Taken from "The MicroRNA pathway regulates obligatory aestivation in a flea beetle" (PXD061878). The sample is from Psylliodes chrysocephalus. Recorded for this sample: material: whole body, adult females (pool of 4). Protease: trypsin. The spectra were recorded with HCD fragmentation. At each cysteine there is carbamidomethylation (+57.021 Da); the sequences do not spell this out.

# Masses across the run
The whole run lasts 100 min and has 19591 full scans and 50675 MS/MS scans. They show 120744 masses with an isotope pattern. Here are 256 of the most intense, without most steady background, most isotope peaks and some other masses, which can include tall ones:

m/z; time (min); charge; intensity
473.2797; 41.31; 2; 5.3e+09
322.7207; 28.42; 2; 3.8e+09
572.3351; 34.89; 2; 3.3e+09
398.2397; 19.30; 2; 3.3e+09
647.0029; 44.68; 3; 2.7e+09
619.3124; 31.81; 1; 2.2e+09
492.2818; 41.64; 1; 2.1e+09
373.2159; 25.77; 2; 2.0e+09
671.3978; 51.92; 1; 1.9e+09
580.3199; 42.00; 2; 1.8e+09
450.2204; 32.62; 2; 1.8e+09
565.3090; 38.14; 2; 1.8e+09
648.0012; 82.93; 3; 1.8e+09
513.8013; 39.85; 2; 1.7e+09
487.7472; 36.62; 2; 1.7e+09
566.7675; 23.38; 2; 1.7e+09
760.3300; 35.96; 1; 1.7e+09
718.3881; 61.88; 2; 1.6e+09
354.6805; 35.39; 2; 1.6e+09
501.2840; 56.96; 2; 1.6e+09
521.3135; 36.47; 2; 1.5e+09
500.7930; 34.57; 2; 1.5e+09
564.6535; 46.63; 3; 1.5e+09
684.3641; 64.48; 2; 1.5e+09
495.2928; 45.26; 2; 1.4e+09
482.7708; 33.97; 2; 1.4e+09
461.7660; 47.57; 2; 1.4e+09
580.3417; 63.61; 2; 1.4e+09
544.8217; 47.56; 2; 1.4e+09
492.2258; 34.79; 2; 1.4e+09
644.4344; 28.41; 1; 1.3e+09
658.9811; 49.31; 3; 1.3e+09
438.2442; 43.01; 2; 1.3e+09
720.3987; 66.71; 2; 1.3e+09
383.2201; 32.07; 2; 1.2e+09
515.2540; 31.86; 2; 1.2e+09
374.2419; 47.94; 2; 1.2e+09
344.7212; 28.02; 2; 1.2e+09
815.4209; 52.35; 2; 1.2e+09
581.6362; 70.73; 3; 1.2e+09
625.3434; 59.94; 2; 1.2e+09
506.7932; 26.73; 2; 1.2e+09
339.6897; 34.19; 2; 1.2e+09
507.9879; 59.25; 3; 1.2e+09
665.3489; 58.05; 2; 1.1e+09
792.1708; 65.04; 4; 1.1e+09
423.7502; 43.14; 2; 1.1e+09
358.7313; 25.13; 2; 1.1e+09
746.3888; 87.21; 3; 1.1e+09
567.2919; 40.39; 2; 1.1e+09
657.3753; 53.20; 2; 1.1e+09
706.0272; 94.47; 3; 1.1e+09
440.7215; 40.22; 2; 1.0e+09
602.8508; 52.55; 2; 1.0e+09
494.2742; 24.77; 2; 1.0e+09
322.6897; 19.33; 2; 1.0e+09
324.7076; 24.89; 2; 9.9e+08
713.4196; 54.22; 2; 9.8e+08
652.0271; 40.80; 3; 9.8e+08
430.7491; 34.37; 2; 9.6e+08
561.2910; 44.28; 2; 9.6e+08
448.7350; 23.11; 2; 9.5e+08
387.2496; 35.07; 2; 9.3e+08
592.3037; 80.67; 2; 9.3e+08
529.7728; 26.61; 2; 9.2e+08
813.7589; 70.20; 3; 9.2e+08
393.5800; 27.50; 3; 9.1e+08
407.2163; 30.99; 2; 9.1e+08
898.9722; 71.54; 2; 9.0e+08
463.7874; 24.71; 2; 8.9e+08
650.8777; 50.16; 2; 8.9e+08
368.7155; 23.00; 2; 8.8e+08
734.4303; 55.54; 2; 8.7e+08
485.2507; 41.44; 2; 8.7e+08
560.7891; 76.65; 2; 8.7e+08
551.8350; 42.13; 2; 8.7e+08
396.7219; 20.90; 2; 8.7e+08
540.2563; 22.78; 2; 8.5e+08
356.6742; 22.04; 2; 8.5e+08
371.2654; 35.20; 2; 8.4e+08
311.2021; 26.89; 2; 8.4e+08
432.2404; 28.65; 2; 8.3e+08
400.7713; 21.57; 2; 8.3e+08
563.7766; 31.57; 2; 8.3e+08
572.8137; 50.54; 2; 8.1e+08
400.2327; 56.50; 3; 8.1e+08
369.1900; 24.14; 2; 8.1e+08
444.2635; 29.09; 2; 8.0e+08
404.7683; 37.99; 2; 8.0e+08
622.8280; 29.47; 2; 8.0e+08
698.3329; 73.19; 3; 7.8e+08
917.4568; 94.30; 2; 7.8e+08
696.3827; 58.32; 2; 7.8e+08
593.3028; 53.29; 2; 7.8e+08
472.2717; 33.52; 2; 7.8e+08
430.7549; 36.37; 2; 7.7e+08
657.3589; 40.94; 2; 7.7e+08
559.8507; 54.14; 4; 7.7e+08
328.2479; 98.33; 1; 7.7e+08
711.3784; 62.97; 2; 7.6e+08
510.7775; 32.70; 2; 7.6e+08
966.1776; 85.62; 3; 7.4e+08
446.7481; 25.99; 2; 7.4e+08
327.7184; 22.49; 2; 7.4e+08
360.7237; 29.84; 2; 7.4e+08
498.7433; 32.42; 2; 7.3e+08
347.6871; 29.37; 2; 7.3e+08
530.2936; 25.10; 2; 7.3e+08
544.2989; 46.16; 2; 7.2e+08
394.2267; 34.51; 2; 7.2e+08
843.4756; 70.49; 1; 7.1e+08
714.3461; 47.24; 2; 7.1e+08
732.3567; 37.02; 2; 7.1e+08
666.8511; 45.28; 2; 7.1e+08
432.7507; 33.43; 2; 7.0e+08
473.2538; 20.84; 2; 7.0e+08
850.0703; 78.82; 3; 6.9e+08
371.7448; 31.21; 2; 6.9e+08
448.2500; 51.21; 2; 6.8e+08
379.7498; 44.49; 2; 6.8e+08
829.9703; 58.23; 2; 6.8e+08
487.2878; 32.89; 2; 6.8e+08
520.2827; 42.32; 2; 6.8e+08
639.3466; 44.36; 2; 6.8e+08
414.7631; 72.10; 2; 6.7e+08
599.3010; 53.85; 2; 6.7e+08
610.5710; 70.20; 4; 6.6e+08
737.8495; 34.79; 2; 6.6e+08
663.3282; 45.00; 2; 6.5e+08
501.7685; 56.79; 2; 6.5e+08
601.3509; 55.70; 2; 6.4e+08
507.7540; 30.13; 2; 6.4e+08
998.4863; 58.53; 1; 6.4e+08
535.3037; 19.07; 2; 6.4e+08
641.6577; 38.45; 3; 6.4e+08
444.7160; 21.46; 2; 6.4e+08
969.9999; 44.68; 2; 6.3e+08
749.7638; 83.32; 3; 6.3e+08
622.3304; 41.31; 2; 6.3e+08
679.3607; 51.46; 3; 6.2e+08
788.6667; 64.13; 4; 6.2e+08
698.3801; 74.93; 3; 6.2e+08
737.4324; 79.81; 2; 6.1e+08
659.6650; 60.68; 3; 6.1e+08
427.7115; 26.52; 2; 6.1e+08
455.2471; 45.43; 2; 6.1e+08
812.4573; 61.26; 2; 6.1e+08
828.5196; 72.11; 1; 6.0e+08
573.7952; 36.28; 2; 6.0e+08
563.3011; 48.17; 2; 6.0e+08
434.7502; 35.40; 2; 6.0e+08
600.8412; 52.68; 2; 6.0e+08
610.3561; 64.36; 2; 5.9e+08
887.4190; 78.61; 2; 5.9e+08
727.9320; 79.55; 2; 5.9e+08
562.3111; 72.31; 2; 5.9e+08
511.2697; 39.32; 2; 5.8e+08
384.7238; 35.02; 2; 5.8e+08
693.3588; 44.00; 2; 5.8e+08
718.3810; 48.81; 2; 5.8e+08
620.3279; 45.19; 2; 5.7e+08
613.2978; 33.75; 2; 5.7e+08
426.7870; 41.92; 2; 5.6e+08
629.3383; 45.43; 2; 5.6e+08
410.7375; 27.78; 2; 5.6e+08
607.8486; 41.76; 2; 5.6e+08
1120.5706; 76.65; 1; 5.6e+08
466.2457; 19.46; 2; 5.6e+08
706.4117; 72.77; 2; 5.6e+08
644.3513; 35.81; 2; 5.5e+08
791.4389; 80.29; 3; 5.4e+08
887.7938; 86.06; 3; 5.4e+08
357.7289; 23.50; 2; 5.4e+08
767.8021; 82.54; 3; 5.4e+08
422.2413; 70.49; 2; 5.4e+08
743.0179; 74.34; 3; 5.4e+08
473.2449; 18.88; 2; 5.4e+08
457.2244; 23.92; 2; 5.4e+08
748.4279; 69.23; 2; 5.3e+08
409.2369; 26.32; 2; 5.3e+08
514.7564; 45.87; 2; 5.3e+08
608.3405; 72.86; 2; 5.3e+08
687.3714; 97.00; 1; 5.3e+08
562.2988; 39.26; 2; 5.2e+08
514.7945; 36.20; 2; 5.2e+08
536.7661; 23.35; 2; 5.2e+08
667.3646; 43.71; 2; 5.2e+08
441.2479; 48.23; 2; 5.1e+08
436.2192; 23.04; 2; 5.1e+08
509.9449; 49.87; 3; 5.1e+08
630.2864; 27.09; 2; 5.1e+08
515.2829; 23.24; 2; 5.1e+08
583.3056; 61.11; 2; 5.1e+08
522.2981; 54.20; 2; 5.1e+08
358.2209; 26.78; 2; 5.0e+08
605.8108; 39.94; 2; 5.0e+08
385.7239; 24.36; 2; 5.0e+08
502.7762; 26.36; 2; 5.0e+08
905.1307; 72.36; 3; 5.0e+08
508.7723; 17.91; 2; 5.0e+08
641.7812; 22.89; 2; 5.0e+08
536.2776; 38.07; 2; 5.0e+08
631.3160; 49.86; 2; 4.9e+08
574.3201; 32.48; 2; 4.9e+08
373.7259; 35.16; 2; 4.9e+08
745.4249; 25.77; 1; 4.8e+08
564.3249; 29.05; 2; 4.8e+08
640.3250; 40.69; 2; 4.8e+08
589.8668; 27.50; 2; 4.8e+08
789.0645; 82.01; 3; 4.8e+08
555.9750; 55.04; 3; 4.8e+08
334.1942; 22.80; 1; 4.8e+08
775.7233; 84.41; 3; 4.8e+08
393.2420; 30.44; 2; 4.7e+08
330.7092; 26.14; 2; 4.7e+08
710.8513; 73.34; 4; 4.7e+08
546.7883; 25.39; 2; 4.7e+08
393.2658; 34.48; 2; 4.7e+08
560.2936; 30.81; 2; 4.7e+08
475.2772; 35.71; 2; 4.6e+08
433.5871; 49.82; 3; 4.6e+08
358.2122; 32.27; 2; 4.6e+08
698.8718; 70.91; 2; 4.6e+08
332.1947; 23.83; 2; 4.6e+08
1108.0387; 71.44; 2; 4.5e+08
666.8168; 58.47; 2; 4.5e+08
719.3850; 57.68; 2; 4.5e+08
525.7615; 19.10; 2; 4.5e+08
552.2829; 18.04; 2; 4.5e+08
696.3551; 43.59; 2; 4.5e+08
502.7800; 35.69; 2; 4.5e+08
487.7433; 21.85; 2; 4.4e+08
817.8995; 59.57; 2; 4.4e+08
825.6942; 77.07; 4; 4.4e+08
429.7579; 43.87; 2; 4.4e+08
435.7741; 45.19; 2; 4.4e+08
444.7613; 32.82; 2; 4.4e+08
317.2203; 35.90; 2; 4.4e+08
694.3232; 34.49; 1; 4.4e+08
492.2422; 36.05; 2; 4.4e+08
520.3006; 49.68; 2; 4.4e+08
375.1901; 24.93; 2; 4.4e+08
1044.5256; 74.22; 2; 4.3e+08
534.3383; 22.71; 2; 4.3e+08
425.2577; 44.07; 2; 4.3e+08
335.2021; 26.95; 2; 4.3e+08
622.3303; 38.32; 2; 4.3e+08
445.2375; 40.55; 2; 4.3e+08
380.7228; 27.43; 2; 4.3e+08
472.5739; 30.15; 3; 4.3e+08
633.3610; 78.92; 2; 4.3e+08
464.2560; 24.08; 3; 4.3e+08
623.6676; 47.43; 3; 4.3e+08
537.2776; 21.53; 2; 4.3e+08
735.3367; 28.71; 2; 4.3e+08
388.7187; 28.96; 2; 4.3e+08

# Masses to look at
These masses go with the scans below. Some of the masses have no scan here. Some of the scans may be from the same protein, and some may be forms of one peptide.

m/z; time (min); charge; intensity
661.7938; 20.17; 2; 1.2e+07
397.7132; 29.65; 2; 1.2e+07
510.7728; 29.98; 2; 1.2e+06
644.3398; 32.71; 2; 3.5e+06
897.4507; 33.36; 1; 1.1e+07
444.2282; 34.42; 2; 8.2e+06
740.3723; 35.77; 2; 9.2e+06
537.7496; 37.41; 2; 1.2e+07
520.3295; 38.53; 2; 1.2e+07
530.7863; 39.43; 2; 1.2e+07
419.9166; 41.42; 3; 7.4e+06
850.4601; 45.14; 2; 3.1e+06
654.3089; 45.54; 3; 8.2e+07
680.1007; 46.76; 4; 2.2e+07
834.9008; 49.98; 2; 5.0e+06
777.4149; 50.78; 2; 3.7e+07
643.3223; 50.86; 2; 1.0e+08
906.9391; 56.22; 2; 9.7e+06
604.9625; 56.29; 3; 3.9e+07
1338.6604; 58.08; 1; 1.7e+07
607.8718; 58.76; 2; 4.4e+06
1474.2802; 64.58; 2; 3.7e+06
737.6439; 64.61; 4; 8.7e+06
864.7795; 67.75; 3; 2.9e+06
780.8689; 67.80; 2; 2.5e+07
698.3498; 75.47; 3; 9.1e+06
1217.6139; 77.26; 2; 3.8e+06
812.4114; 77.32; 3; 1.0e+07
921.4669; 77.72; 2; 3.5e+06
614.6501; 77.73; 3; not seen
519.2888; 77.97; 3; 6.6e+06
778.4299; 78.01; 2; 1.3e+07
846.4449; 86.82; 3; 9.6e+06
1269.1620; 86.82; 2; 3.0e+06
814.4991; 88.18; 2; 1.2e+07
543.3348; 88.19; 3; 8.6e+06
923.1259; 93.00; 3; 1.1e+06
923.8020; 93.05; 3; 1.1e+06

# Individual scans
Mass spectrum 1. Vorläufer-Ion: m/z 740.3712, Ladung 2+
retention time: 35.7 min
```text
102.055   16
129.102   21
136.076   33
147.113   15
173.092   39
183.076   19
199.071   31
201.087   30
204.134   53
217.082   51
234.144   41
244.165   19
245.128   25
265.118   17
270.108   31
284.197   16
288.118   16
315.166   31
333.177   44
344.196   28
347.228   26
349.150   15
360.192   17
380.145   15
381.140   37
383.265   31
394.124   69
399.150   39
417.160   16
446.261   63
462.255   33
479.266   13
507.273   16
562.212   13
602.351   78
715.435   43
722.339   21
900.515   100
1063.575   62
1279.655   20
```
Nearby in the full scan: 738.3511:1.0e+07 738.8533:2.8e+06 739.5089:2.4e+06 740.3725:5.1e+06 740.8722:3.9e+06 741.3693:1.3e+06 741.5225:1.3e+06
Hits:
* EASEYGQIGVIEGK [confident]
Assignments:
- 102.055: a1+
- 129.102: y1-H2O+
- 136.076: imm(Y)
- 147.113: y1+
- 173.092: a2+
- 183.076: b2-H2O+
- 199.071: SE-H2O internal
- 201.087: b2+
- 204.134: y2+
- 217.082: SE internal
- 270.108: b3-H2O+
- 288.118: b3+
- 315.166: y3-H2O+
- 333.177: y3+
- 349.150: YGQ internal
- 380.145: SEY internal
- 383.265: IGVI internal
- 399.150: b4-H2O+
- 417.160: b4+
- 446.261: y4+
- 562.212: b5-H2O+
- 602.351: y6+
- 715.435: y7+
- 900.515: y9+
- 1063.575: y10+
- 1279.655: y12+

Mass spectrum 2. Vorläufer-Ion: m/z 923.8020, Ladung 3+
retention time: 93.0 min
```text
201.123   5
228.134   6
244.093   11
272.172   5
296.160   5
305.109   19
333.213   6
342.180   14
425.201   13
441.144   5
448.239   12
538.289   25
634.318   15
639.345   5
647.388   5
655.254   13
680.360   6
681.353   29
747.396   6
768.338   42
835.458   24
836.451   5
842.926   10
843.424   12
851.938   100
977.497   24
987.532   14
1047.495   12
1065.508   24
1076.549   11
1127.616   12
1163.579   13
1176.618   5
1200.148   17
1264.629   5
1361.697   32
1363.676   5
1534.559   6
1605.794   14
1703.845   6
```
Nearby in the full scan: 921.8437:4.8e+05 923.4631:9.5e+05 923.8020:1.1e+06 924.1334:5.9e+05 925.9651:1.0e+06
Hits:
* DDPPTELPSLPPFPTSVTELWDSVK as its M+2 isotope [confident]
Assignments:
- 201.123: SL internal
- 296.160: PPT internal
- 333.213: y3+
- 342.180: PPF internal
- 425.201: PPTE internal
- 448.239: y4+
- 538.289: PPTEL internal
- 634.318: y5+
- 639.345: PSLPPF internal
- 655.254: b6+
- 681.353: y12++
- 747.396: y6+
- 768.338: b7+
- 842.926: y15-H2O++
- 843.424: y15-NH3++
- 851.938: y15++
- 977.497: y8+
- 1047.495: b10-H2O+
- 1065.508: b10+
- 1076.549: y9+
- 1163.579: y10+
- 1264.629: y11+
- 1361.697: y12+
- 1605.794: y14+

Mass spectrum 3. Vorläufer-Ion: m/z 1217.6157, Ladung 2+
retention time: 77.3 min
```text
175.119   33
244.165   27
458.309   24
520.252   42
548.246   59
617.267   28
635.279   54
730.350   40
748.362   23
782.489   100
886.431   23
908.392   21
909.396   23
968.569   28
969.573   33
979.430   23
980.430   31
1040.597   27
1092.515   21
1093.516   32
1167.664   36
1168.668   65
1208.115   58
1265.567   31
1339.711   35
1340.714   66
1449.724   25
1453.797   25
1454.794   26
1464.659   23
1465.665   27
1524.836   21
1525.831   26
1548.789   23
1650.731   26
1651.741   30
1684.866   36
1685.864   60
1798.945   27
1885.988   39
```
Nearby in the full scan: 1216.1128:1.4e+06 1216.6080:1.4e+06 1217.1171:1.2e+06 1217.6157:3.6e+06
Hits:
* KDELDWVVTYLQEENNTLPK [tentative]
Assignments:
- 244.165: y2+
- 886.431: b7+
- 1449.724: y12+
- 1548.789: y13+

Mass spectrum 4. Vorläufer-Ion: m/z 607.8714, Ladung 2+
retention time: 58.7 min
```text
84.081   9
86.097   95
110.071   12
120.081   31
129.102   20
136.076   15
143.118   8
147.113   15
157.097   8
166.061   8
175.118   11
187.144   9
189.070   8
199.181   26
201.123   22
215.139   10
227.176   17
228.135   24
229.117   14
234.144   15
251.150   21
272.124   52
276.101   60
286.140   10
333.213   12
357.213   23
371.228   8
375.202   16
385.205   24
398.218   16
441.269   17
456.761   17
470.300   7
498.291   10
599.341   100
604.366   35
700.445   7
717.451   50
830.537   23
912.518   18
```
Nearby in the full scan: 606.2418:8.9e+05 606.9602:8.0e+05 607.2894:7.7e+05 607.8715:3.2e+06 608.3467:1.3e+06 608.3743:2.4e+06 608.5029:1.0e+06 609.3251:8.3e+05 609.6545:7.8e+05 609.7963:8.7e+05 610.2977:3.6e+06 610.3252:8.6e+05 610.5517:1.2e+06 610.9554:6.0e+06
Hits:
* VGDLILGTIVSK [confident]
Assignments:
- 84.081: imm(K-NH3)
- 86.097: imm(L/I)
- 129.102: a2+
- 147.113: y1+
- 157.097: b2+
- 234.144: y2+
- 272.124: b3+
- 286.140: GDL internal
- 333.213: y3+
- 357.213: a4+
- 371.228: GTIV internal
- 385.205: b4+
- 470.300: a5+
- 498.291: b5+
- 604.366: y6+
- 717.451: y7+
- 830.537: y8+

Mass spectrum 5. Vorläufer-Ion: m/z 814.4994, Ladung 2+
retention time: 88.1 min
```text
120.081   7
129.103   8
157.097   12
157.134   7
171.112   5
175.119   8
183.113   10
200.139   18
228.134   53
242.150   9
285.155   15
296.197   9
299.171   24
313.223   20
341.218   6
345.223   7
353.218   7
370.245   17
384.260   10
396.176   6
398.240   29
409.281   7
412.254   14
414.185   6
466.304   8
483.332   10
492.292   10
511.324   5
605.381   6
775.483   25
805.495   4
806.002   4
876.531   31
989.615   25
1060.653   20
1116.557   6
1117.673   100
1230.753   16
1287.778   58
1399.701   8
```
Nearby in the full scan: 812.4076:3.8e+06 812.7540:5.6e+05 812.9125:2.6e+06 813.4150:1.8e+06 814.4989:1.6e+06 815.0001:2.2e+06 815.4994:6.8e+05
Hits:
* VGAIGIGALTGLIFGLR [confident]
Assignments:
- 120.081: imm(F)
- 129.103: a2+
- 157.097: b2+
- 171.112: IG internal
- 175.119: y1+
- 200.139: a3+
- 228.134: b3+
- 242.150: GAI internal
- 299.171: GAIG internal
- 313.223: a4+
- 341.218: b4+
- 345.223: y3+
- 370.245: a5+
- 398.240: b5+
- 483.332: a6+
- 492.292: y4+
- 511.324: b6+
- 605.381: y5+
- 775.483: y7+
- 805.495: p-H2O++
- 806.002: p-H2O++ isotope
- 876.531: y8+
- 989.615: y9+
- 1060.653: y10+
- 1117.673: y11+
- 1230.753: y12+
- 1287.778: y13+

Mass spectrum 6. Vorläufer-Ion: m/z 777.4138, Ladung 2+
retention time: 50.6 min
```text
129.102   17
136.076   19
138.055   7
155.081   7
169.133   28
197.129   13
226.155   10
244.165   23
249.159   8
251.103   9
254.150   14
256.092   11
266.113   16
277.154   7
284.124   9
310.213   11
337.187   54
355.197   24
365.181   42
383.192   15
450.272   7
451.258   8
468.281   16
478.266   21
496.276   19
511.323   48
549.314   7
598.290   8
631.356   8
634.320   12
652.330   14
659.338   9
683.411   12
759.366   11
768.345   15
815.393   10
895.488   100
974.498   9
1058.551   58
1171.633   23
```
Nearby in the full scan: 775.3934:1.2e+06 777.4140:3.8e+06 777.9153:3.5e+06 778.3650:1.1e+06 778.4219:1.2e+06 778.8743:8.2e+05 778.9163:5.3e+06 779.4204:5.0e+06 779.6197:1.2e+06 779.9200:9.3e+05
Hits:
* EGPVLYPDATPGLPK [confident]
Assignments:
- 129.102: y1-H2O+
- 136.076: imm(Y)
- 155.081: GP internal
- 169.133: PV-CO internal
- 197.129: PV internal
- 226.155: y2-H2O+
- 244.165: y2+
- 249.159: LY-CO internal
- 254.150: GPV internal
- 266.113: b3-H2O+
- 277.154: LY internal
- 284.124: b3+
- 310.213: PVL internal
- 355.197: a4+
- 365.181: b4-H2O+
- 383.192: b4+
- 468.281: a5+
- 478.266: b5-H2O+
- 496.276: b5+
- 511.323: y5+
- 659.338: b6+
- 683.411: y7+
- 895.488: y9+
- 1058.551: y10+
- 1171.633: y11+

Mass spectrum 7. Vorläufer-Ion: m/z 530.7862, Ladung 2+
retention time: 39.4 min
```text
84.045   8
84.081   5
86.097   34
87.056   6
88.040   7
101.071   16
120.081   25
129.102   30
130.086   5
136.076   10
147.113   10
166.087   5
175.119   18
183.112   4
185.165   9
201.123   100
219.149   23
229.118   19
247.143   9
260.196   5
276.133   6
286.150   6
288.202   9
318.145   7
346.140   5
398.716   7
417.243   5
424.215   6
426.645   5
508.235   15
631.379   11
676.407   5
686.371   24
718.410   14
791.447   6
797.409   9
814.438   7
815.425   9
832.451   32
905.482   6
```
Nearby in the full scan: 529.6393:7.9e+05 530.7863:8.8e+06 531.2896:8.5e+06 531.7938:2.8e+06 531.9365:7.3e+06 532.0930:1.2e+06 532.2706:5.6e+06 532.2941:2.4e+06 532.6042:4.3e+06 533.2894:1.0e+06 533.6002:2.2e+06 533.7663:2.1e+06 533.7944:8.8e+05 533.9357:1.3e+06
Hits:
* VFQPDDVLK [fairly confident]
Assignments:
- 84.045: imm(Q-NH3)
- 84.081: imm(K-NH3)
- 86.097: imm(L/I)
- 88.040: imm(D)
- 101.071: imm(Q)
- 120.081: imm(F)
- 129.102: y1-H2O+
- 130.086: y1-NH3+
- 147.113: y1+
- 219.149: a2+
- 247.143: b2+
- 260.196: y2+
- 398.716: y7-H2O++
- 686.371: y6+
- 797.409: y7-NH3+
Probable co-eluting peptide: DINSTLELR, charge 2, m/z 530.79; its peaks: y1+ 175.119, b2+ 229.118, y2+ 288.202, y3+ 417.243, y5+ 631.379, y6+ 718.410, y7+ 832.451

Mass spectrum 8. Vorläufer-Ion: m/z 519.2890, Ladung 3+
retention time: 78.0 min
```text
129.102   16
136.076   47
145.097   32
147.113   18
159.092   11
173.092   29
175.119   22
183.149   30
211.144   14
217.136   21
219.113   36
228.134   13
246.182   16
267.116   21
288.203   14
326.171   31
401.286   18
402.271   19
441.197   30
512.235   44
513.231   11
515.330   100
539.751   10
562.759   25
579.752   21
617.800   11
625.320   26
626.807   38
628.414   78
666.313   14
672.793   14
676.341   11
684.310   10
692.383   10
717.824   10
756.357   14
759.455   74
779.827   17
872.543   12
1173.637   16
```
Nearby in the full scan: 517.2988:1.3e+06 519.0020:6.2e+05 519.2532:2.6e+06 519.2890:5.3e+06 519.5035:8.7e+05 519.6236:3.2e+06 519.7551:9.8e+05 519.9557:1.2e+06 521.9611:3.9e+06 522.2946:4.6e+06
Hits:
* ATPLDDAIMINLIR [confident]
Assignments:
- 145.097: a2+
- 173.092: b2+
- 175.119: y1+
- 183.149: PL-CO internal
- 211.144: PL internal
- 228.134: IN internal
- 288.203: y2+
- 326.171: PLD internal
- 401.286: y3+
- 441.197: PLDD internal
- 512.235: PLDDA internal
- 515.330: y4+
- 625.320: PLDDAI internal
- 628.414: y5+
- 666.313: b7-H2O+
- 692.383: y12++
- 759.455: y6+
- 872.543: y7+
- 1173.637: y10+

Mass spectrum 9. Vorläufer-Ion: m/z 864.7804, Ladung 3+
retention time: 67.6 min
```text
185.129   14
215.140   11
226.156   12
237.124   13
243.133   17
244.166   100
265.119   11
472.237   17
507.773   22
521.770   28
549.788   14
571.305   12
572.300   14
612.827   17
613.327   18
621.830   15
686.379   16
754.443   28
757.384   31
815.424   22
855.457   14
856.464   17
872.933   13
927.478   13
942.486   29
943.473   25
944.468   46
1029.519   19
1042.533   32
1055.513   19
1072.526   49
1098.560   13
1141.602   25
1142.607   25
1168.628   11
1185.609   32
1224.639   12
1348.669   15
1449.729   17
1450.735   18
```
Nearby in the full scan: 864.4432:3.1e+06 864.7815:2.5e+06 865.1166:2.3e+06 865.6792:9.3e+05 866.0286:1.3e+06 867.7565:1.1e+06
Hits:
* RKDELDWVVTYLQEENNTLPK as its M+2 isotope [confident]
Assignments:
- 215.140: TL internal
- 226.156: y2-H2O+
- 237.124: TY-CO internal
- 243.133: EL internal
- 244.166: y2+
- 265.119: TY internal
- 472.237: b7++
- 521.770: b8++
- 571.305: b9++
- 612.827: b10-H2O++
- 613.327: b10-H2O++ isotope
- 621.830: b10++
- 686.379: y6+
- 757.384: b6+
- 815.424: y7+
- 943.473: b7+
- 944.468: y8+
- 1042.533: b8+
- 1055.513: y9-NH3+
- 1072.526: y9+
- 1141.602: b9+
- 1142.607: b9+ isotope
- 1185.609: y10+
- 1224.639: b10-H2O+
- 1348.669: y11+
- 1449.729: y12+
- 1450.735: y12+ isotope

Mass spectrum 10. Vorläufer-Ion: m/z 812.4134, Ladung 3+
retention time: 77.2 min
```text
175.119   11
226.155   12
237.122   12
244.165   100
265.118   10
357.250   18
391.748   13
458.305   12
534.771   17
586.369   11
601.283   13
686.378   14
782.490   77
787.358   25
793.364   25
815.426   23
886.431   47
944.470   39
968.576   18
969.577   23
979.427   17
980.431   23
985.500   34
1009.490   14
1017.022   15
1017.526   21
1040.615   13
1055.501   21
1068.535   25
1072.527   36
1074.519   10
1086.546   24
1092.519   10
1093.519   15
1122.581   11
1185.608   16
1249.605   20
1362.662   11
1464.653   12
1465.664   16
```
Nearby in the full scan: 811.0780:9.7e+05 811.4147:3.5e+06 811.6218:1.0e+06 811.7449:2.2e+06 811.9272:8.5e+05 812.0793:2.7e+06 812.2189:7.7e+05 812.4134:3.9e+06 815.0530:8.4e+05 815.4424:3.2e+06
Hits:
* KDELDWVVTYLQEENNTLPK as its M+1 isotope [confident]
Assignments:
- 226.155: y2-H2O+
- 237.122: TY-CO internal
- 244.165: y2+
- 265.118: TY internal
- 357.250: y3+
- 534.771: b9-H2O++
- 601.283: b5+
- 686.378: y6+
- 787.358: b6+
- 815.426: y7+
- 886.431: b7+
- 944.470: y8+
- 985.500: b8+
- 1055.501: y9-NH3+
- 1068.535: b9-H2O+
- 1072.527: y9+
- 1086.546: b9+
- 1185.608: y10+
- 1249.605: b10+

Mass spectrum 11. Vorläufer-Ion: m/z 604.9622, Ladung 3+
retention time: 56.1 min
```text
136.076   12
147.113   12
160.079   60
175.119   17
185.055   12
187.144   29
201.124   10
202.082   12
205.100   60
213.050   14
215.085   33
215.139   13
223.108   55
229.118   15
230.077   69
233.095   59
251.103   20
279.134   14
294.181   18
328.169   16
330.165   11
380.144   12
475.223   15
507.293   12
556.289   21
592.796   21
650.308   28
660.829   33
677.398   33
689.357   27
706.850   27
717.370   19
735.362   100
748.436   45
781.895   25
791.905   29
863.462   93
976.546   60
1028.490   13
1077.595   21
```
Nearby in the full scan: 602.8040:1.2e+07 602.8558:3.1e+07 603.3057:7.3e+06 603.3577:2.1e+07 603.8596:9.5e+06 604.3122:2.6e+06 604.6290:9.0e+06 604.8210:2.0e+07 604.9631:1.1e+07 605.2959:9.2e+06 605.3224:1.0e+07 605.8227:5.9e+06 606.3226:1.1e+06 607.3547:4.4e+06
Hits:
* DNLGLDRPPYDYFAR as its M+1 isotope [confident]
Assignments:
- 136.076: imm(Y)
- 175.119: y1+
- 202.082: a2+
- 213.050: b2-NH3+
- 230.077: b2+
- 556.289: y4+
- 592.796: y9++
- 650.308: y10++
- 706.850: y11++
- 735.362: y12++
- 791.905: y13++
- 1028.490: y8+

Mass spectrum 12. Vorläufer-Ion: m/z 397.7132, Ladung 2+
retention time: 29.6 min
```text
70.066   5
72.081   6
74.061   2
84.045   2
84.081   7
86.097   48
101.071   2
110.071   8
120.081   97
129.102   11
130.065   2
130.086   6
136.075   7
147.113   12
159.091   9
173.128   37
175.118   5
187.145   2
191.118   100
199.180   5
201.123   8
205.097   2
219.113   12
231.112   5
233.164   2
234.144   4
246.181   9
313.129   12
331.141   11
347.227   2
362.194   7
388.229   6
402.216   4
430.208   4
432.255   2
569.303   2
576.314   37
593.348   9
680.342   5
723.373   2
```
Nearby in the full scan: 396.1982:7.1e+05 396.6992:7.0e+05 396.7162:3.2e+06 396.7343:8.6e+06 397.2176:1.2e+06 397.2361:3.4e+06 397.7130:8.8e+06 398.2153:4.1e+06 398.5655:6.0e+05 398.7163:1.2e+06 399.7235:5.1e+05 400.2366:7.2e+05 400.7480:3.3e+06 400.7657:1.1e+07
Hits:
* AFGSWVK [confident]
Assignments:
- 72.081: imm(V)
- 84.081: imm(K-NH3)
- 120.081: imm(F)
- 129.102: y1-H2O+
- 130.086: y1-NH3+
- 147.113: y1+
- 159.091: imm(W)
- 191.118: a2+
- 205.097: FG internal
- 219.113: b2+
- 246.181: y2+
- 313.129: GSW-H2O internal
- 331.141: GSW internal
- 362.194: y6++
- 430.208: GSWV internal
- 576.314: y5+

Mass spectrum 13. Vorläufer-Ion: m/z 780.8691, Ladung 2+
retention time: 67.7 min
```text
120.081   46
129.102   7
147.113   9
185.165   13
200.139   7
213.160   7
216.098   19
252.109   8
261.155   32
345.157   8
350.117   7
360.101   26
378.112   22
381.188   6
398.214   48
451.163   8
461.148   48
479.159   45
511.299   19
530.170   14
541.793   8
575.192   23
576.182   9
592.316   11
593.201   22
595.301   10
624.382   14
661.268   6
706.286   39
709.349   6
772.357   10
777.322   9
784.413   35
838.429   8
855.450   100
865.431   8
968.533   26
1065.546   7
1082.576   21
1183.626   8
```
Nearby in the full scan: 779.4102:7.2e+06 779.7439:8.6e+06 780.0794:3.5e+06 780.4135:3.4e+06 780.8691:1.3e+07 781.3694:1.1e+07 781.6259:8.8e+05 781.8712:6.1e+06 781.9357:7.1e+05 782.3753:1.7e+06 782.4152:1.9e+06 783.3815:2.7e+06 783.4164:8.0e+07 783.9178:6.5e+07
Hits: no confident match

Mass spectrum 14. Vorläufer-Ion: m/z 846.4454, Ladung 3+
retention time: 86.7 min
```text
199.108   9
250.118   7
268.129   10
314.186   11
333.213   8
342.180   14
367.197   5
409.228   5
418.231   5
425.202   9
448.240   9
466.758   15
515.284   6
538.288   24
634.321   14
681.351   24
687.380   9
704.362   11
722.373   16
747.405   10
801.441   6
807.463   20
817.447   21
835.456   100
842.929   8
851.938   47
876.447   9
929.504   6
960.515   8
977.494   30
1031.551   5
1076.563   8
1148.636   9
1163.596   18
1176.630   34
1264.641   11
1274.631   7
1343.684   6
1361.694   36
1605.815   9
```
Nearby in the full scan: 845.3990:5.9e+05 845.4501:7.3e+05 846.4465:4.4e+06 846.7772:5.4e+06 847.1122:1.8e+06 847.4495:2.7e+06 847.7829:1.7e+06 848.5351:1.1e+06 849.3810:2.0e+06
Hits:
* PPTELPSLPPFPTSVTELWDSVK [confident]
Assignments:
- 199.108: PT internal
- 333.213: y3+
- 342.180: PPF internal
- 425.202: b4+
- 448.240: y4+
- 538.288: b5+
- 634.321: y5+
- 681.351: y12++
- 704.362: b7-H2O+
- 722.373: b7+
- 747.405: y6+
- 807.463: a8+
- 817.447: b8-H2O+
- 835.456: b8+
- 842.929: y15-H2O++
- 851.938: y15++
- 876.447: y7+
- 977.494: y8+
- 1076.563: y9+
- 1148.636: a11+
- 1163.596: y10+
- 1176.630: b11+
- 1264.641: y11+
- 1343.684: y12-H2O+
- 1361.694: y12+
- 1605.815: y14+

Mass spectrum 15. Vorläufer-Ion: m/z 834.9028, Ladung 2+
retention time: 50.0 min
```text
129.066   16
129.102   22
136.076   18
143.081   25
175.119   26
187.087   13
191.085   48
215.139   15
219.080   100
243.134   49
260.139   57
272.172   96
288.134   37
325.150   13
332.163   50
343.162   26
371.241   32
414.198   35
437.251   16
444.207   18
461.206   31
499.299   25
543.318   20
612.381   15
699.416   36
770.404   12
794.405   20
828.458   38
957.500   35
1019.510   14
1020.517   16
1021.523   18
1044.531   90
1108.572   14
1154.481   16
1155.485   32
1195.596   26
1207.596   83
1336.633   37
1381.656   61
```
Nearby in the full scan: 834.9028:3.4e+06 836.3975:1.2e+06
Hits:
* TWGESSNLEIDYVR [fairly confident]
Assignments:
- 136.076: imm(Y)
- 175.119: y1+
- 260.139: a2+
- 288.134: b2+
- 437.251: y3+
- 444.207: SNLE internal
- 794.405: y6+
- 1021.523: y8+
- 1108.572: y9+
- 1195.596: y10+
- 1381.656: y12+
Probable co-eluting peptide: SMLEYSEESLQVPR, charge 2, m/z 834.40; its peaks: b2+ 219.080, y2+ 272.172, b3+ 332.163, y3+ 371.241, b4+ 461.206, y4+ 499.299, y5+ 612.381, y6+ 699.416, y7+ 828.458, y8+ 957.500, y9+ 1044.531, y10+ 1207.596, y11+ 1336.633

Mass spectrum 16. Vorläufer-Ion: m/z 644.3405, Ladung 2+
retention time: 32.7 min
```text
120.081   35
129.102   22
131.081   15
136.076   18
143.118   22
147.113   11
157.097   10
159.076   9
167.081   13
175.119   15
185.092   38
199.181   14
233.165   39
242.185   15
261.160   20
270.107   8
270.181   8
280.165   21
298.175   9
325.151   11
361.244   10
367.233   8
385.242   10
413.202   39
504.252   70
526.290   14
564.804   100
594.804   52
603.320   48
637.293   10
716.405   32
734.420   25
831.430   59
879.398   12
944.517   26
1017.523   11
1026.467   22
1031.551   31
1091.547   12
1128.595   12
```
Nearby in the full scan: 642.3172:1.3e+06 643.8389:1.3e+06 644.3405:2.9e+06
Hits:
* VPGDANPVYSIR [fairly confident]
Assignments:
- 136.076: imm(Y)
- 175.119: y1+
- 270.107: PGD internal
- 594.804: y11++
- 716.405: y6-H2O+
- 734.420: y6+
- 831.430: y7-NH3+
- 1091.547: y10+

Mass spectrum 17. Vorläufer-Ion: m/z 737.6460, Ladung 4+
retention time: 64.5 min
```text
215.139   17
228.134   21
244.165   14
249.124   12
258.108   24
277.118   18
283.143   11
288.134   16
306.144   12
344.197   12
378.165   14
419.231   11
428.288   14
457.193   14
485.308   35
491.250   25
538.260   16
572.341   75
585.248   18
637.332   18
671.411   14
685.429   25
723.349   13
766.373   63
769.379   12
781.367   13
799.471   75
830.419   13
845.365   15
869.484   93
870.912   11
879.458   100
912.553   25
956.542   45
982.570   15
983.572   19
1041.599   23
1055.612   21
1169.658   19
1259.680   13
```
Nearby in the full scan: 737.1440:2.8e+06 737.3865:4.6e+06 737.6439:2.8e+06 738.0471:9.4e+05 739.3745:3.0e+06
Hits:
* GITHEVELPTEEQLTVQEINLSGPALK as its M+2 isotope [fairly confident]
Assignments:
- 215.139: IT internal
- 228.134: VQ internal
- 244.165: a3+
- 258.108: EQ internal
- 428.288: y4+
- 457.193: PTEE internal
- 485.308: y5+
- 538.260: b5+
- 572.341: y6+
- 637.332: b6+
- 685.429: y7+
- 723.349: b13-H2O++
- 766.373: b7+
- 799.471: y8+
- 830.419: b15-H2O++
- 879.458: b8+
- 912.553: y9+
- 1041.599: y10+
- 1169.658: y11+

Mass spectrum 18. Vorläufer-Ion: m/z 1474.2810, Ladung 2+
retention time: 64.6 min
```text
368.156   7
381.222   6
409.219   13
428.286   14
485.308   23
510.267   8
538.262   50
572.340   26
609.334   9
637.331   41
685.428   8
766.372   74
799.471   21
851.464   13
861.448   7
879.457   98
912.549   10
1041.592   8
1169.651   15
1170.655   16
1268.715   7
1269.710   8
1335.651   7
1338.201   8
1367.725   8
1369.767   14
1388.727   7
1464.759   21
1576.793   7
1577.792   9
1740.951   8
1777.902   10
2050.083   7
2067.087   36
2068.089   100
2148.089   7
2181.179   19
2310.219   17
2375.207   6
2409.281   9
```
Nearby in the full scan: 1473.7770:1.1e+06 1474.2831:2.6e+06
Hits:
* GITHEVELPTEEQ[+0.9840]LTVQEINLSGPALK as its M+1 isotope [fairly confident]
Assignments:
- 368.156: THE internal
- 381.222: a4+
- 409.219: b4+
- 428.286: y4+
- 485.308: y5+
- 510.267: a5+
- 538.262: b5+
- 572.340: y6+
- 609.334: a6+
- 637.331: b6+
- 685.428: y7+
- 766.372: b7+
- 799.471: y8+
- 851.464: a8+
- 861.448: b8-H2O+
- 879.457: b8+
- 912.549: y9+
- 1041.592: y10+
- 1169.651: y11+
- 1170.655: y11+ isotope
- 1268.715: y12+
- 1269.710: y12+ isotope
- 1335.651: b12+
- 1338.201: y24++
- 1369.767: y13+
- 1388.727: y25++
- 1464.759: p-H2O++
- 1577.792: b14+
- 1740.951: y16+
- 1777.902: b16+
- 2050.083: y19-H2O+
- 2068.089: y19+
- 2148.089: b19+
- 2181.179: y20+
- 2310.219: y21+
- 2375.207: b21+
- 2409.281: y22+

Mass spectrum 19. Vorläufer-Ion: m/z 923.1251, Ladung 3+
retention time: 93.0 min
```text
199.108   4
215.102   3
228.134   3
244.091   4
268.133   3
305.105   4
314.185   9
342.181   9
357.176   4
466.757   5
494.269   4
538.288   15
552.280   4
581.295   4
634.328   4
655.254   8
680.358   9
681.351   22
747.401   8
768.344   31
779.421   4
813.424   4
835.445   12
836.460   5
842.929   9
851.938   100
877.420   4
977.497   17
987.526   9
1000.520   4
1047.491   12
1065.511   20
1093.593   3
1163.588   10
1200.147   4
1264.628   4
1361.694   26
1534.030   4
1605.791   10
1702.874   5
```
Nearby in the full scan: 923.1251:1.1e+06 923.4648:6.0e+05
Relative to scan 14, the neutral mass is about 230.04 Da heavier. Recurring here: scan 14's y6+, y8+, y10+, y11+, y12+, y12++, y14+ and y15++. Moved by the same mass: scan 14's b4+ to 655.254 (b6+ here), b5+ to 768.344 (b7+ here), b8+ to 1065.511 (b10+ here).
Hits:
* DDPPTELPSLPPFPTSVTELWDSVK [fairly confident]
Assignments:
- 199.108: PT internal
- 342.181: PPF internal
- 538.288: PPTEL internal
- 634.328: y5+
- 655.254: b6+
- 681.351: y12++
- 747.401: y6+
- 768.344: b7+
- 842.929: y15-H2O++
- 851.938: y15++
- 977.497: y8+
- 1000.520: y18++
- 1047.491: b10-H2O+
- 1065.511: b10+
- 1163.588: y10+
- 1264.628: y11+
- 1361.694: y12+
- 1605.791: y14+
- 1702.874: y15+

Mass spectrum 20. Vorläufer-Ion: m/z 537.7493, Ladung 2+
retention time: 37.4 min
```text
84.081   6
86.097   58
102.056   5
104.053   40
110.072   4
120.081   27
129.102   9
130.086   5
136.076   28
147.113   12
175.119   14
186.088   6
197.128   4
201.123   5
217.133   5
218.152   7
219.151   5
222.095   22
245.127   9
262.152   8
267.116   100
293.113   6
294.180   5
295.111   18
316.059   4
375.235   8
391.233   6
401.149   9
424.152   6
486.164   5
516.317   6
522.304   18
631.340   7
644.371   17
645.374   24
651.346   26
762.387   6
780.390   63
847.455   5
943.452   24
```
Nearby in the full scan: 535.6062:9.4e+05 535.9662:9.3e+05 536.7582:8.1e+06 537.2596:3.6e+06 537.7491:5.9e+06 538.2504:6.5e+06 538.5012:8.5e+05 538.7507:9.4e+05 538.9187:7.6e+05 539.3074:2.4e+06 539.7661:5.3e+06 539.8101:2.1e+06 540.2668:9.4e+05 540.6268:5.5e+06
Hits:
* MYEEFLSR [confident]
Assignments:
- 86.097: imm(L/I)
- 102.056: imm(E)
- 104.053: imm(M)
- 120.081: imm(F)
- 136.076: imm(Y)
- 175.119: y1+
- 201.123: LS internal
- 245.127: y2-NH3+
- 262.152: y2+
- 267.116: a2+
- 293.113: YE internal
- 295.111: b2+
- 375.235: y3+
- 424.152: b3+
- 522.304: y4+
- 651.346: y5+
- 780.390: y6+
- 943.452: y7+

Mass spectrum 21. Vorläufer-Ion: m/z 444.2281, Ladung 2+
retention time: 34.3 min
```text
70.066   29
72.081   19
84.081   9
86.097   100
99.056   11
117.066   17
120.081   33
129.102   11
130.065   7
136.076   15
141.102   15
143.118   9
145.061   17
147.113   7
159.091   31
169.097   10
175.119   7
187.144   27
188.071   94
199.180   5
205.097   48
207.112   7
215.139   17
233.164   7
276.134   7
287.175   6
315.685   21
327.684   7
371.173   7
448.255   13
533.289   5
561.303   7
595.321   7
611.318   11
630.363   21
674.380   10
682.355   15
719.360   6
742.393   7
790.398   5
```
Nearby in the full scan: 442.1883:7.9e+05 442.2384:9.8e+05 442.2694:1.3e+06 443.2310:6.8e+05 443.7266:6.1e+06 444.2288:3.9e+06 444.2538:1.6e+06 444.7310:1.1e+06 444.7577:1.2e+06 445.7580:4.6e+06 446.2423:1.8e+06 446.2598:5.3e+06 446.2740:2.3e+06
Hits:
* PAWNFPR [leaning]
Assignments:
- 70.066: imm(P)
- 120.081: imm(F)
- 141.102: a2+
- 159.091: imm(W)
- 169.097: b2+
- 175.119: y1+
- 533.289: y4+
- 719.360: y5+
- 790.398: y6+

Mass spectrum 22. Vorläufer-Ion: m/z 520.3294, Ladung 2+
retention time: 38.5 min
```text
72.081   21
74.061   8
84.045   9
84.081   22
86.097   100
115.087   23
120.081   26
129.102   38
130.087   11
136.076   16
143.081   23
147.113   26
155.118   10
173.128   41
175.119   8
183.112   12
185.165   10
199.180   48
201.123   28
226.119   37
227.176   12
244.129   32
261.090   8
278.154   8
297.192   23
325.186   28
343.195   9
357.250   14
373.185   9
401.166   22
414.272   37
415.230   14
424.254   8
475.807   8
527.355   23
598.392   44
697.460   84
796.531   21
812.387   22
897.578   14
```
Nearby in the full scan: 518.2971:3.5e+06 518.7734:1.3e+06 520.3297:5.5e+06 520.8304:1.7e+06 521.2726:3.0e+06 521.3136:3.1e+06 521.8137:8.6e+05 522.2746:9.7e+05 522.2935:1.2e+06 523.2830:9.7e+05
Hits:
* AATVVAIGPLK [confident]
Assignments:
- 72.081: imm(V)
- 74.061: imm(T)
- 84.081: imm(K-NH3)
- 86.097: imm(L/I)
- 115.087: a2+
- 129.102: y1-H2O+
- 130.087: y1-NH3+
- 143.081: b2+
- 147.113: y1+
- 173.128: TV-CO internal
- 183.112: TV-H2O internal
- 201.123: TV internal
- 226.119: b3-H2O+
- 244.129: b3+
- 325.186: b4-H2O+
- 343.195: b4+
- 357.250: y3+
- 414.272: y4+
- 424.254: b5-H2O+
- 475.807: y10-H2O++
- 527.355: y5+
- 598.392: y6+
- 697.460: y7+
- 796.531: y8+
- 897.578: y9+

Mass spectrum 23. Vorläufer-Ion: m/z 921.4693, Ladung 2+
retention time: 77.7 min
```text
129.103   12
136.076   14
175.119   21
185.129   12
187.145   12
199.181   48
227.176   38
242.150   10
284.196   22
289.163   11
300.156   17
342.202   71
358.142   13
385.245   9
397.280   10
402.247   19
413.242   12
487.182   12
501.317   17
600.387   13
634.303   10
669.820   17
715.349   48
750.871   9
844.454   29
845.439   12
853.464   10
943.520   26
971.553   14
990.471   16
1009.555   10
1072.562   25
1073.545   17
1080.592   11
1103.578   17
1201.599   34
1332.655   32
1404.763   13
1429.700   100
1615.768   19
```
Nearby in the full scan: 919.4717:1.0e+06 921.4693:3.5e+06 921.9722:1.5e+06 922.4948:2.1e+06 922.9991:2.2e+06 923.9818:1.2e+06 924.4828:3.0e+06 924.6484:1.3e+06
Hits:
* LLDAPMEEVEDVVLNR [confident]
Assignments:
- 175.119: y1+
- 199.181: a2+
- 227.176: b2+
- 289.163: y2+
- 300.156: LDA internal
- 342.202: b3+
- 358.142: PME internal
- 385.245: a4+
- 402.247: y3+
- 413.242: b4+
- 501.317: y4+
- 600.387: y5+
- 715.349: y12++
- 750.871: y13++
- 844.454: y7+
- 943.520: y8+
- 1072.562: y9+
- 1201.599: y10+
- 1332.655: y11+
- 1429.700: y12+
- 1615.768: y14+

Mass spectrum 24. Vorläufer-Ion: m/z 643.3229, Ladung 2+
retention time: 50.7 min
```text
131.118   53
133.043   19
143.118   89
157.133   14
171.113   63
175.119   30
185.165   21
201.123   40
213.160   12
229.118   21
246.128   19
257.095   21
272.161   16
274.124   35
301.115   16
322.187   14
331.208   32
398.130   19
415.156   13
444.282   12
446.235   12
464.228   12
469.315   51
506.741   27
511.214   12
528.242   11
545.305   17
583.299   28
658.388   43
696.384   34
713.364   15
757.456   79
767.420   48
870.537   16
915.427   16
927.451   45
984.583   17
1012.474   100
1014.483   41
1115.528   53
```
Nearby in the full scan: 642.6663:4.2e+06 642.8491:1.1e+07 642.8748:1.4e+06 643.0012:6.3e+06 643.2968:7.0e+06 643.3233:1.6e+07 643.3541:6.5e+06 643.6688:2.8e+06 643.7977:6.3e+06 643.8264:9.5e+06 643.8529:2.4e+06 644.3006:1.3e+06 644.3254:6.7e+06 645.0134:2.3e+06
Hits:
* AVTSCALNFFR [confident]
Assignments:
- 133.043: imm(C(cam))
- 143.118: a2+
- 171.113: b2+
- 175.119: y1+
- 272.161: b3+
- 322.187: y2+
- 464.228: y7++
- 583.299: y4+
- 696.384: y5+
- 767.420: y6+
- 927.451: y7+
- 1014.483: y8+
- 1115.528: y9+

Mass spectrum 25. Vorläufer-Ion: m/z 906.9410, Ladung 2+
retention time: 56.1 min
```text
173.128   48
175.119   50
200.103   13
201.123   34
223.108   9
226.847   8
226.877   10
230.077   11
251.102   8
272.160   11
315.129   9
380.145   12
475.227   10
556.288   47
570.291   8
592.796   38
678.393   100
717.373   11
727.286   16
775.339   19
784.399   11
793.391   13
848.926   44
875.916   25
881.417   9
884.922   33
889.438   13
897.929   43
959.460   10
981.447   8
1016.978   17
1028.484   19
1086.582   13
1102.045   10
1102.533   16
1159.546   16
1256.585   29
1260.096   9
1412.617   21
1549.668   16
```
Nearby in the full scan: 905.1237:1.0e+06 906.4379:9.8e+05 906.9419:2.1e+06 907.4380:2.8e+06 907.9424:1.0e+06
Hits:
* DNLGLDRPPYDYFAR as its M+1 isotope [fairly confident]
Assignments:
- 175.119: y1+
- 230.077: b2+
- 556.288: y4+
- 592.796: y9++
- 784.399: b7+
- 848.926: y14++
- 897.929: p-NH3++
- 1028.484: y8+
- 1256.585: b11+

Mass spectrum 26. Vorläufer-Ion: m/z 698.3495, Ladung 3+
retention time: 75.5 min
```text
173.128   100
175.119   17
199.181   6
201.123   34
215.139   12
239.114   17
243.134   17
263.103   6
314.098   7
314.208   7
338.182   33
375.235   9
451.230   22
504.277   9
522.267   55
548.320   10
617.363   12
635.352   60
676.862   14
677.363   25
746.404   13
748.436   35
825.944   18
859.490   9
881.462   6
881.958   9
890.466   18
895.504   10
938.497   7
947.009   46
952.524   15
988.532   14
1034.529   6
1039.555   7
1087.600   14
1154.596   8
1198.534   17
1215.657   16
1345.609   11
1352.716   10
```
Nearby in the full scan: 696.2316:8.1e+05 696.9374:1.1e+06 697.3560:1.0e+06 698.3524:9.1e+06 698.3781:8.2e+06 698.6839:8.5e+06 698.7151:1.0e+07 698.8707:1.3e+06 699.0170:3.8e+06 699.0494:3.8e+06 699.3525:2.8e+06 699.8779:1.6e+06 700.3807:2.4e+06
Hits: unidentified
A peptide near this m/z would explain some peaks: SILEANLHQVEIELESIR, charge 3, m/z 698.38; its peaks: y1+ 175.119, b2+ 201.123, b3+ 314.208, y3+ 375.235, y4+ 504.277, y5+ 617.363, y6+ 746.404, y7+ 859.490, y8+ 988.532, y9+ 1087.600, y10+ 1215.657, y11+ 1352.716

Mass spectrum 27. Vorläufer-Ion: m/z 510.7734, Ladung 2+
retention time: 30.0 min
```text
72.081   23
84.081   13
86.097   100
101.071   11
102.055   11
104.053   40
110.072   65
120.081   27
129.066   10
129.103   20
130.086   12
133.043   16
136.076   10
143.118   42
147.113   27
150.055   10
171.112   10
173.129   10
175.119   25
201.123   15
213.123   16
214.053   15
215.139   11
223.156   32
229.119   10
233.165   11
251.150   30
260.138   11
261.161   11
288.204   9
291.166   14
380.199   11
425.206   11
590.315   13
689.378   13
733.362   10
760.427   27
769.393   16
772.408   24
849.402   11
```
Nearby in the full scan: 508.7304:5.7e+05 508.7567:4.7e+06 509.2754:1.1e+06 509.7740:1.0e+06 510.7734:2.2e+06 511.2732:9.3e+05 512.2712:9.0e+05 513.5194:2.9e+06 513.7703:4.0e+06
Hits:
* HLSFMSGLK as its M+1 isotope [doubtful]
Assignments:
- 84.081: imm(K-NH3)
- 86.097: imm(L/I)
- 104.053: imm(M)
- 110.072: imm(H)
- 120.081: imm(F)
- 129.103: y1-H2O+
- 130.086: y1-NH3+
- 143.118: GL-CO internal
- 147.113: y1+
- 171.112: GL internal
- 173.129: LS-CO internal
- 201.123: LS internal
- 223.156: a2+
- 251.150: b2+
- 769.393: y7+

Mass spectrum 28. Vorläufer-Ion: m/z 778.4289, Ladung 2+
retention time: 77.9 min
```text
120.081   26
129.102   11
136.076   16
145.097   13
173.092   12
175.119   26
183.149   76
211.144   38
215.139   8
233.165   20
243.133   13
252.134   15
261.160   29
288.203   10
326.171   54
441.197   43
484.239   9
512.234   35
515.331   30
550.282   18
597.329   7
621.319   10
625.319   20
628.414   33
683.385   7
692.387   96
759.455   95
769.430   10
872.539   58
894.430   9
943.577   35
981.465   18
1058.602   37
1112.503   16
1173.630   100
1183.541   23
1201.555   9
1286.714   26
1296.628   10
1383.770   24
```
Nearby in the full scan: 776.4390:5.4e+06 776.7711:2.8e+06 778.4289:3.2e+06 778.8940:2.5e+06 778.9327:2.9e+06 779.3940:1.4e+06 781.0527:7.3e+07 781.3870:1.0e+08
The same neutral mass as scan 8, at another charge and at about the same time. The peaks in common include that scan's y1+, y2+, y4+, y5+, y6+, y7+, y10+ and y12++.
Hits:
* ATPLDDAIMINLIR [confident]
Assignments:
- 145.097: a2+
- 173.092: b2+
- 175.119: y1+
- 183.149: PL-CO internal
- 211.144: PL internal
- 252.134: b3-H2O+
- 288.203: y2+
- 326.171: PLD internal
- 441.197: PLDD internal
- 512.234: PLDDA internal
- 515.331: y4+
- 625.319: PLDDAI internal
- 628.414: y5+
- 683.385: y12-H2O++
- 692.387: y12++
- 759.455: y6+
- 769.430: p-H2O++
- 872.539: y7+
- 943.577: y8+
- 1058.602: y9+
- 1173.630: y10+
- 1286.714: y11+
- 1383.770: y12+

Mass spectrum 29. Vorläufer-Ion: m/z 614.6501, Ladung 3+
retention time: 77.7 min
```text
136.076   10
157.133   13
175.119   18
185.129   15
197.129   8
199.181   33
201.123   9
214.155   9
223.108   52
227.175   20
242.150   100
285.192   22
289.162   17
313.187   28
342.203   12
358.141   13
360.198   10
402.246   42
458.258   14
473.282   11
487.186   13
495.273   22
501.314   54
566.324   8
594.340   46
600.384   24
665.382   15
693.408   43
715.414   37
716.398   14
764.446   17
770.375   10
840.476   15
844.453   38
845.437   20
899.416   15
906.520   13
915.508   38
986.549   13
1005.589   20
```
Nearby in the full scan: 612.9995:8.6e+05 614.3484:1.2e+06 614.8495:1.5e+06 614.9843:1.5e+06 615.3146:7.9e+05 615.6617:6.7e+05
The same neutral mass as scan 23, at another charge and at about the same time. Recurring here: scan 23's b2+, b3+, y1+, y2+, y3+, y4+, y5+ and y7+.
Hits:
* LLDAPMEEVEDVVLNR [confident]
Assignments:
- 175.119: y1+
- 199.181: a2+
- 227.175: b2+
- 289.162: y2+
- 342.203: b3+
- 358.141: PME internal
- 402.246: y3+
- 487.186: PMEE internal
- 501.314: y4+
- 600.384: y5+
- 715.414: y6+
- 770.375: b7+
- 844.453: y7+
- 899.416: b8+

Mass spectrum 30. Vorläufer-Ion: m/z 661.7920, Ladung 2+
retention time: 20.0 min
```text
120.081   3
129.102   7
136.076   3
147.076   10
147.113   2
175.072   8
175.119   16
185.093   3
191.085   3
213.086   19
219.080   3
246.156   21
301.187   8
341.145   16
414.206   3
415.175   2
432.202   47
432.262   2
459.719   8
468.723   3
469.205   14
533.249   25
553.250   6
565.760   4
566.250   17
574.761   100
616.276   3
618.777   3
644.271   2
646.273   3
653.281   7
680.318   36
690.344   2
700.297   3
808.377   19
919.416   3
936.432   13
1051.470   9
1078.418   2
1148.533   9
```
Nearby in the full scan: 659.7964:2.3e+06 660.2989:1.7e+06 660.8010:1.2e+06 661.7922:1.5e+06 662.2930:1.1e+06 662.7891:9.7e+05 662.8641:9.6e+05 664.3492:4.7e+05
Hits:
* SSPDQQFTPCR [confident]
Assignments:
- 120.081: imm(F)
- 147.076: a2+
- 175.072: b2+
- 175.119: y1+
- 185.093: SP internal
- 213.086: PD internal
- 341.145: PDQ internal
- 415.175: y3-NH3+
- 432.202: y3+
- 459.719: y7-H2O++
- 468.723: y7++
- 469.205: PDQQ internal
- 533.249: y4+
- 565.760: y9-H2O++
- 566.250: y9-NH3++
- 574.761: y9++
- 616.276: PDQQF internal
- 653.281: p-NH3++
- 680.318: y5+
- 808.377: y6+
- 919.416: y7-NH3+
- 936.432: y7+
- 1051.470: y8+

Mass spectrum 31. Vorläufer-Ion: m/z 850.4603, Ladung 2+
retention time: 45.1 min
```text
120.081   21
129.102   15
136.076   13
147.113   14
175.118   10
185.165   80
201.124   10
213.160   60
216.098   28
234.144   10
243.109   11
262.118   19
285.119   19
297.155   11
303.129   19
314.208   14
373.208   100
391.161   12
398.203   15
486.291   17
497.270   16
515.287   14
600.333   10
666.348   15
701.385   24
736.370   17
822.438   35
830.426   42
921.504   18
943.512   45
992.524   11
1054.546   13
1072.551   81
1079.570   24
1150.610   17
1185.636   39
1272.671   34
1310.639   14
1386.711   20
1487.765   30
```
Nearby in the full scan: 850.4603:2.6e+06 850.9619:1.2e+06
Hits:
* IVTNSIEIETNLPEK [confident]
Assignments:
- 129.102: y1-H2O+
- 147.113: y1+
- 185.165: a2+
- 201.124: VT internal
- 213.160: b2+
- 216.098: TN internal
- 285.119: TNS-H2O internal
- 303.129: TNS internal
- 314.208: b3+
- 373.208: y3+
- 486.291: y4+
- 497.270: b5-H2O+
- 515.287: b5+
- 600.333: y5+
- 701.385: y6+
- 830.426: y7+
- 943.512: y8+
- 1054.546: y9-H2O+
- 1072.551: y9+
- 1185.636: y10+
- 1272.671: y11+
- 1386.711: y12+
- 1487.765: y13+

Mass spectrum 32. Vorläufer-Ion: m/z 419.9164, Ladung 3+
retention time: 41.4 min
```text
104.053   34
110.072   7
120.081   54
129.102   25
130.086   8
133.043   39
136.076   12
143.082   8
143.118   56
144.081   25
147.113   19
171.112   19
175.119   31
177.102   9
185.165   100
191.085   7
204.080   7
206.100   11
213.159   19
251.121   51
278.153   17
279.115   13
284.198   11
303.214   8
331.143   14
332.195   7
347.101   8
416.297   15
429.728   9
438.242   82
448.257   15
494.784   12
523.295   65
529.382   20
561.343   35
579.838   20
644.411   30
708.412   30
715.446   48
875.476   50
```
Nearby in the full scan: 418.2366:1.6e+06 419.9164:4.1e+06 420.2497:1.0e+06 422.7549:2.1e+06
Hits:
* VLGLCADILKR [confident]
Assignments:
- 133.043: imm(C(cam))
- 143.118: LG-CO internal
- 171.112: LG internal
- 175.119: y1+
- 185.165: a2+
- 213.159: b2+
- 284.198: LGL internal
- 303.214: y2+
- 331.143: GLC internal
- 347.101: CAD internal
- 416.297: y3+
- 429.728: y7-NH3++
- 438.242: y7++
- 494.784: y8++
- 523.295: y9++
- 529.382: y4+
- 579.838: y10++
- 644.411: y5+
- 715.446: y6+
- 875.476: y7+

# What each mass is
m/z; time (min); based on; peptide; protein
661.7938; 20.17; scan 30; SSPDQQFTPCR; NADH dehydrogenase [ubiquinone] 1 alpha subcomplex subunit 8 (A0A9P0CPE0)
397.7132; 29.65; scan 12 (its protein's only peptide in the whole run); AFGSWVK; Tetraspanin (A0A9P0DEV9) (rests on one peptide)
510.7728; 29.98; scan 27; HLSFMSGLK as its M+1 isotope (only a guess); Tetratricopeptide repeat protein 14 homolog (A0A9P0CM24), if the peptide is right
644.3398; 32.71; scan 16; VPGDANPVYSIR; Ku70/Ku80 N-terminal alpha/beta domain-containing protein (A0A9P0CKB5)
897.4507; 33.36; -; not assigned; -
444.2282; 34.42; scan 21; PAWNFPR (uncertain); Mitochondrial ribosomal protein L37 (A0A9P0CVY5), if the peptide is right
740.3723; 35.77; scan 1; EASEYGQIGVIEGK; MICOS complex subunit (A0A9P0GNQ3)
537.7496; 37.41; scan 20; MYEEFLSR; Cyclic nucleotide-binding domain-containing protein (A0A9P0D6M5)
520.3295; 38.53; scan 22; AATVVAIGPLK; Cyclic nucleotide-binding domain-containing protein (A0A9P0D6M5)
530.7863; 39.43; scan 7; VFQPDDVLK; Mitochondrial ribosomal protein L37 (A0A9P0CVY5)
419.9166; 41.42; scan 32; VLGLCADILKR; Cyclic nucleotide-binding domain-containing protein (A0A9P0D6M5)
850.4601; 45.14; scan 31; IVTNSIEIETNLPEK; Mitochondrial ribosomal protein L37 (A0A9P0CVY5)
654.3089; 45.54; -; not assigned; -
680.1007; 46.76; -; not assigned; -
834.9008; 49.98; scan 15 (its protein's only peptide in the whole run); TWGESSNLEIDYVR; Uncharacterized protein (A0A9P0CNB5) (rests on one peptide)
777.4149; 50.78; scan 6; EGPVLYPDATPGLPK; NADH dehydrogenase [ubiquinone] 1 alpha subcomplex subunit 8 (A0A9P0CPE0)
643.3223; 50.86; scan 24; AVTSCALNFFR; NADH dehydrogenase [ubiquinone] 1 alpha subcomplex subunit 8 (A0A9P0CPE0)
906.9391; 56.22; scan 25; DNLGLDRPPYDYFAR as its M+1 isotope; NADH dehydrogenase [ubiquinone] 1 alpha subcomplex subunit 8 (A0A9P0CPE0)
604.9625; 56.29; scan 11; DNLGLDRPPYDYFAR as its M+1 isotope; NADH dehydrogenase [ubiquinone] 1 alpha subcomplex subunit 8 (A0A9P0CPE0)
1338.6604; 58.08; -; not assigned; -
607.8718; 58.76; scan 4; VGDLILGTIVSK; Tetratricopeptide repeat protein 14 homolog (A0A9P0CM24)
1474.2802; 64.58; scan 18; GITHEVELPTEEQ[+0.9840]LTVQEINLSGPALK as its M+1 isotope; NADH dehydrogenase [ubiquinone] 1 alpha subcomplex subunit 8 (A0A9P0CPE0)
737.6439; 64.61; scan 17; GITHEVELPTEEQLTVQEINLSGPALK as its M+2 isotope; NADH dehydrogenase [ubiquinone] 1 alpha subcomplex subunit 8 (A0A9P0CPE0)
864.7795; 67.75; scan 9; RKDELDWVVTYLQEENNTLPK as its M+2 isotope; MICOS complex subunit (A0A9P0GNQ3)
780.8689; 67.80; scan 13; not assigned; -
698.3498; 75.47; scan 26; not assigned; -
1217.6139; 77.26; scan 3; KDELDWVVTYLQEENNTLPK (uncertain); MICOS complex subunit (A0A9P0GNQ3), if the peptide is right
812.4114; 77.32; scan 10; KDELDWVVTYLQEENNTLPK as its M+1 isotope; MICOS complex subunit (A0A9P0GNQ3)
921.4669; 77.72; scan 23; LLDAPMEEVEDVVLNR; Ku70/Ku80 N-terminal alpha/beta domain-containing protein (A0A9P0CKB5)
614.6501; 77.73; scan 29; LLDAPMEEVEDVVLNR; Ku70/Ku80 N-terminal alpha/beta domain-containing protein (A0A9P0CKB5)
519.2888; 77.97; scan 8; ATPLDDAIMINLIR; Proteasome inhibitor PI31 subunit (A0A9P0D2Y6)
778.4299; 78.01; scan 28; ATPLDDAIMINLIR; Proteasome inhibitor PI31 subunit (A0A9P0D2Y6)
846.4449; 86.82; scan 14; PPTELPSLPPFPTSVTELWDSVK; MICOS complex subunit (A0A9P0GNQ3)
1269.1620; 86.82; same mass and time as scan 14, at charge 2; PPTELPSLPPFPTSVTELWDSVK; MICOS complex subunit (A0A9P0GNQ3)
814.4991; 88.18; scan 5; VGAIGIGALTGLIFGLR; MICOS complex subunit (A0A9P0GNQ3)
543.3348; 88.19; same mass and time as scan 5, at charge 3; VGAIGIGALTGLIFGLR; MICOS complex subunit (A0A9P0GNQ3)
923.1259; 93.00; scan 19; DDPPTELPSLPPFPTSVTELWDSVK; MICOS complex subunit (A0A9P0GNQ3)
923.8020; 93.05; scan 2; DDPPTELPSLPPFPTSVTELWDSVK as its M+2 isotope; MICOS complex subunit (A0A9P0GNQ3)

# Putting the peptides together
- Scans 1, 2, 5, 9, 10, 14 and 19: 6 peptides of MICOS complex subunit (PSYICH_LOCUS14930, A0A9P0GNQ3). These scans cover residues 99-136, 161-174 and 190-214 of its 243 residues. Scan 3 may belong here too.
- Scans 6, 11, 17, 18, 24, 25 and 30: 5 peptides of NADH dehydrogenase [ubiquinone] 1 alpha subcomplex subunit 8 (PSYICH_LOCUS3389, A0A9P0CPE0). These scans cover residues 2-28, 64-74, 94-104, 116-130 and 144-158 of its 175 residues.
- Scans 7 and 31: 2 peptides of Mitochondrial ribosomal protein L37 (PSYICH_LOCUS8006, A0A9P0CVY5). These scans cover residues 44-52 and 102-116 of its 406 residues. Scan 21 may belong here too.
- Scans 16, 23 and 29: 2 peptides of Ku70/Ku80 N-terminal alpha/beta domain-containing protein (PSYICH_LOCUS5720, A0A9P0CKB5). These scans cover residues 274-285 and 453-468 of its 510 residues.
- Scans 20, 22 and 32: 3 peptides of Cyclic nucleotide-binding domain-containing protein (PSYICH_LOCUS13090, A0A9P0D6M5). These scans cover residues 236-243, 327-337 and 349-359 of its 372 residues.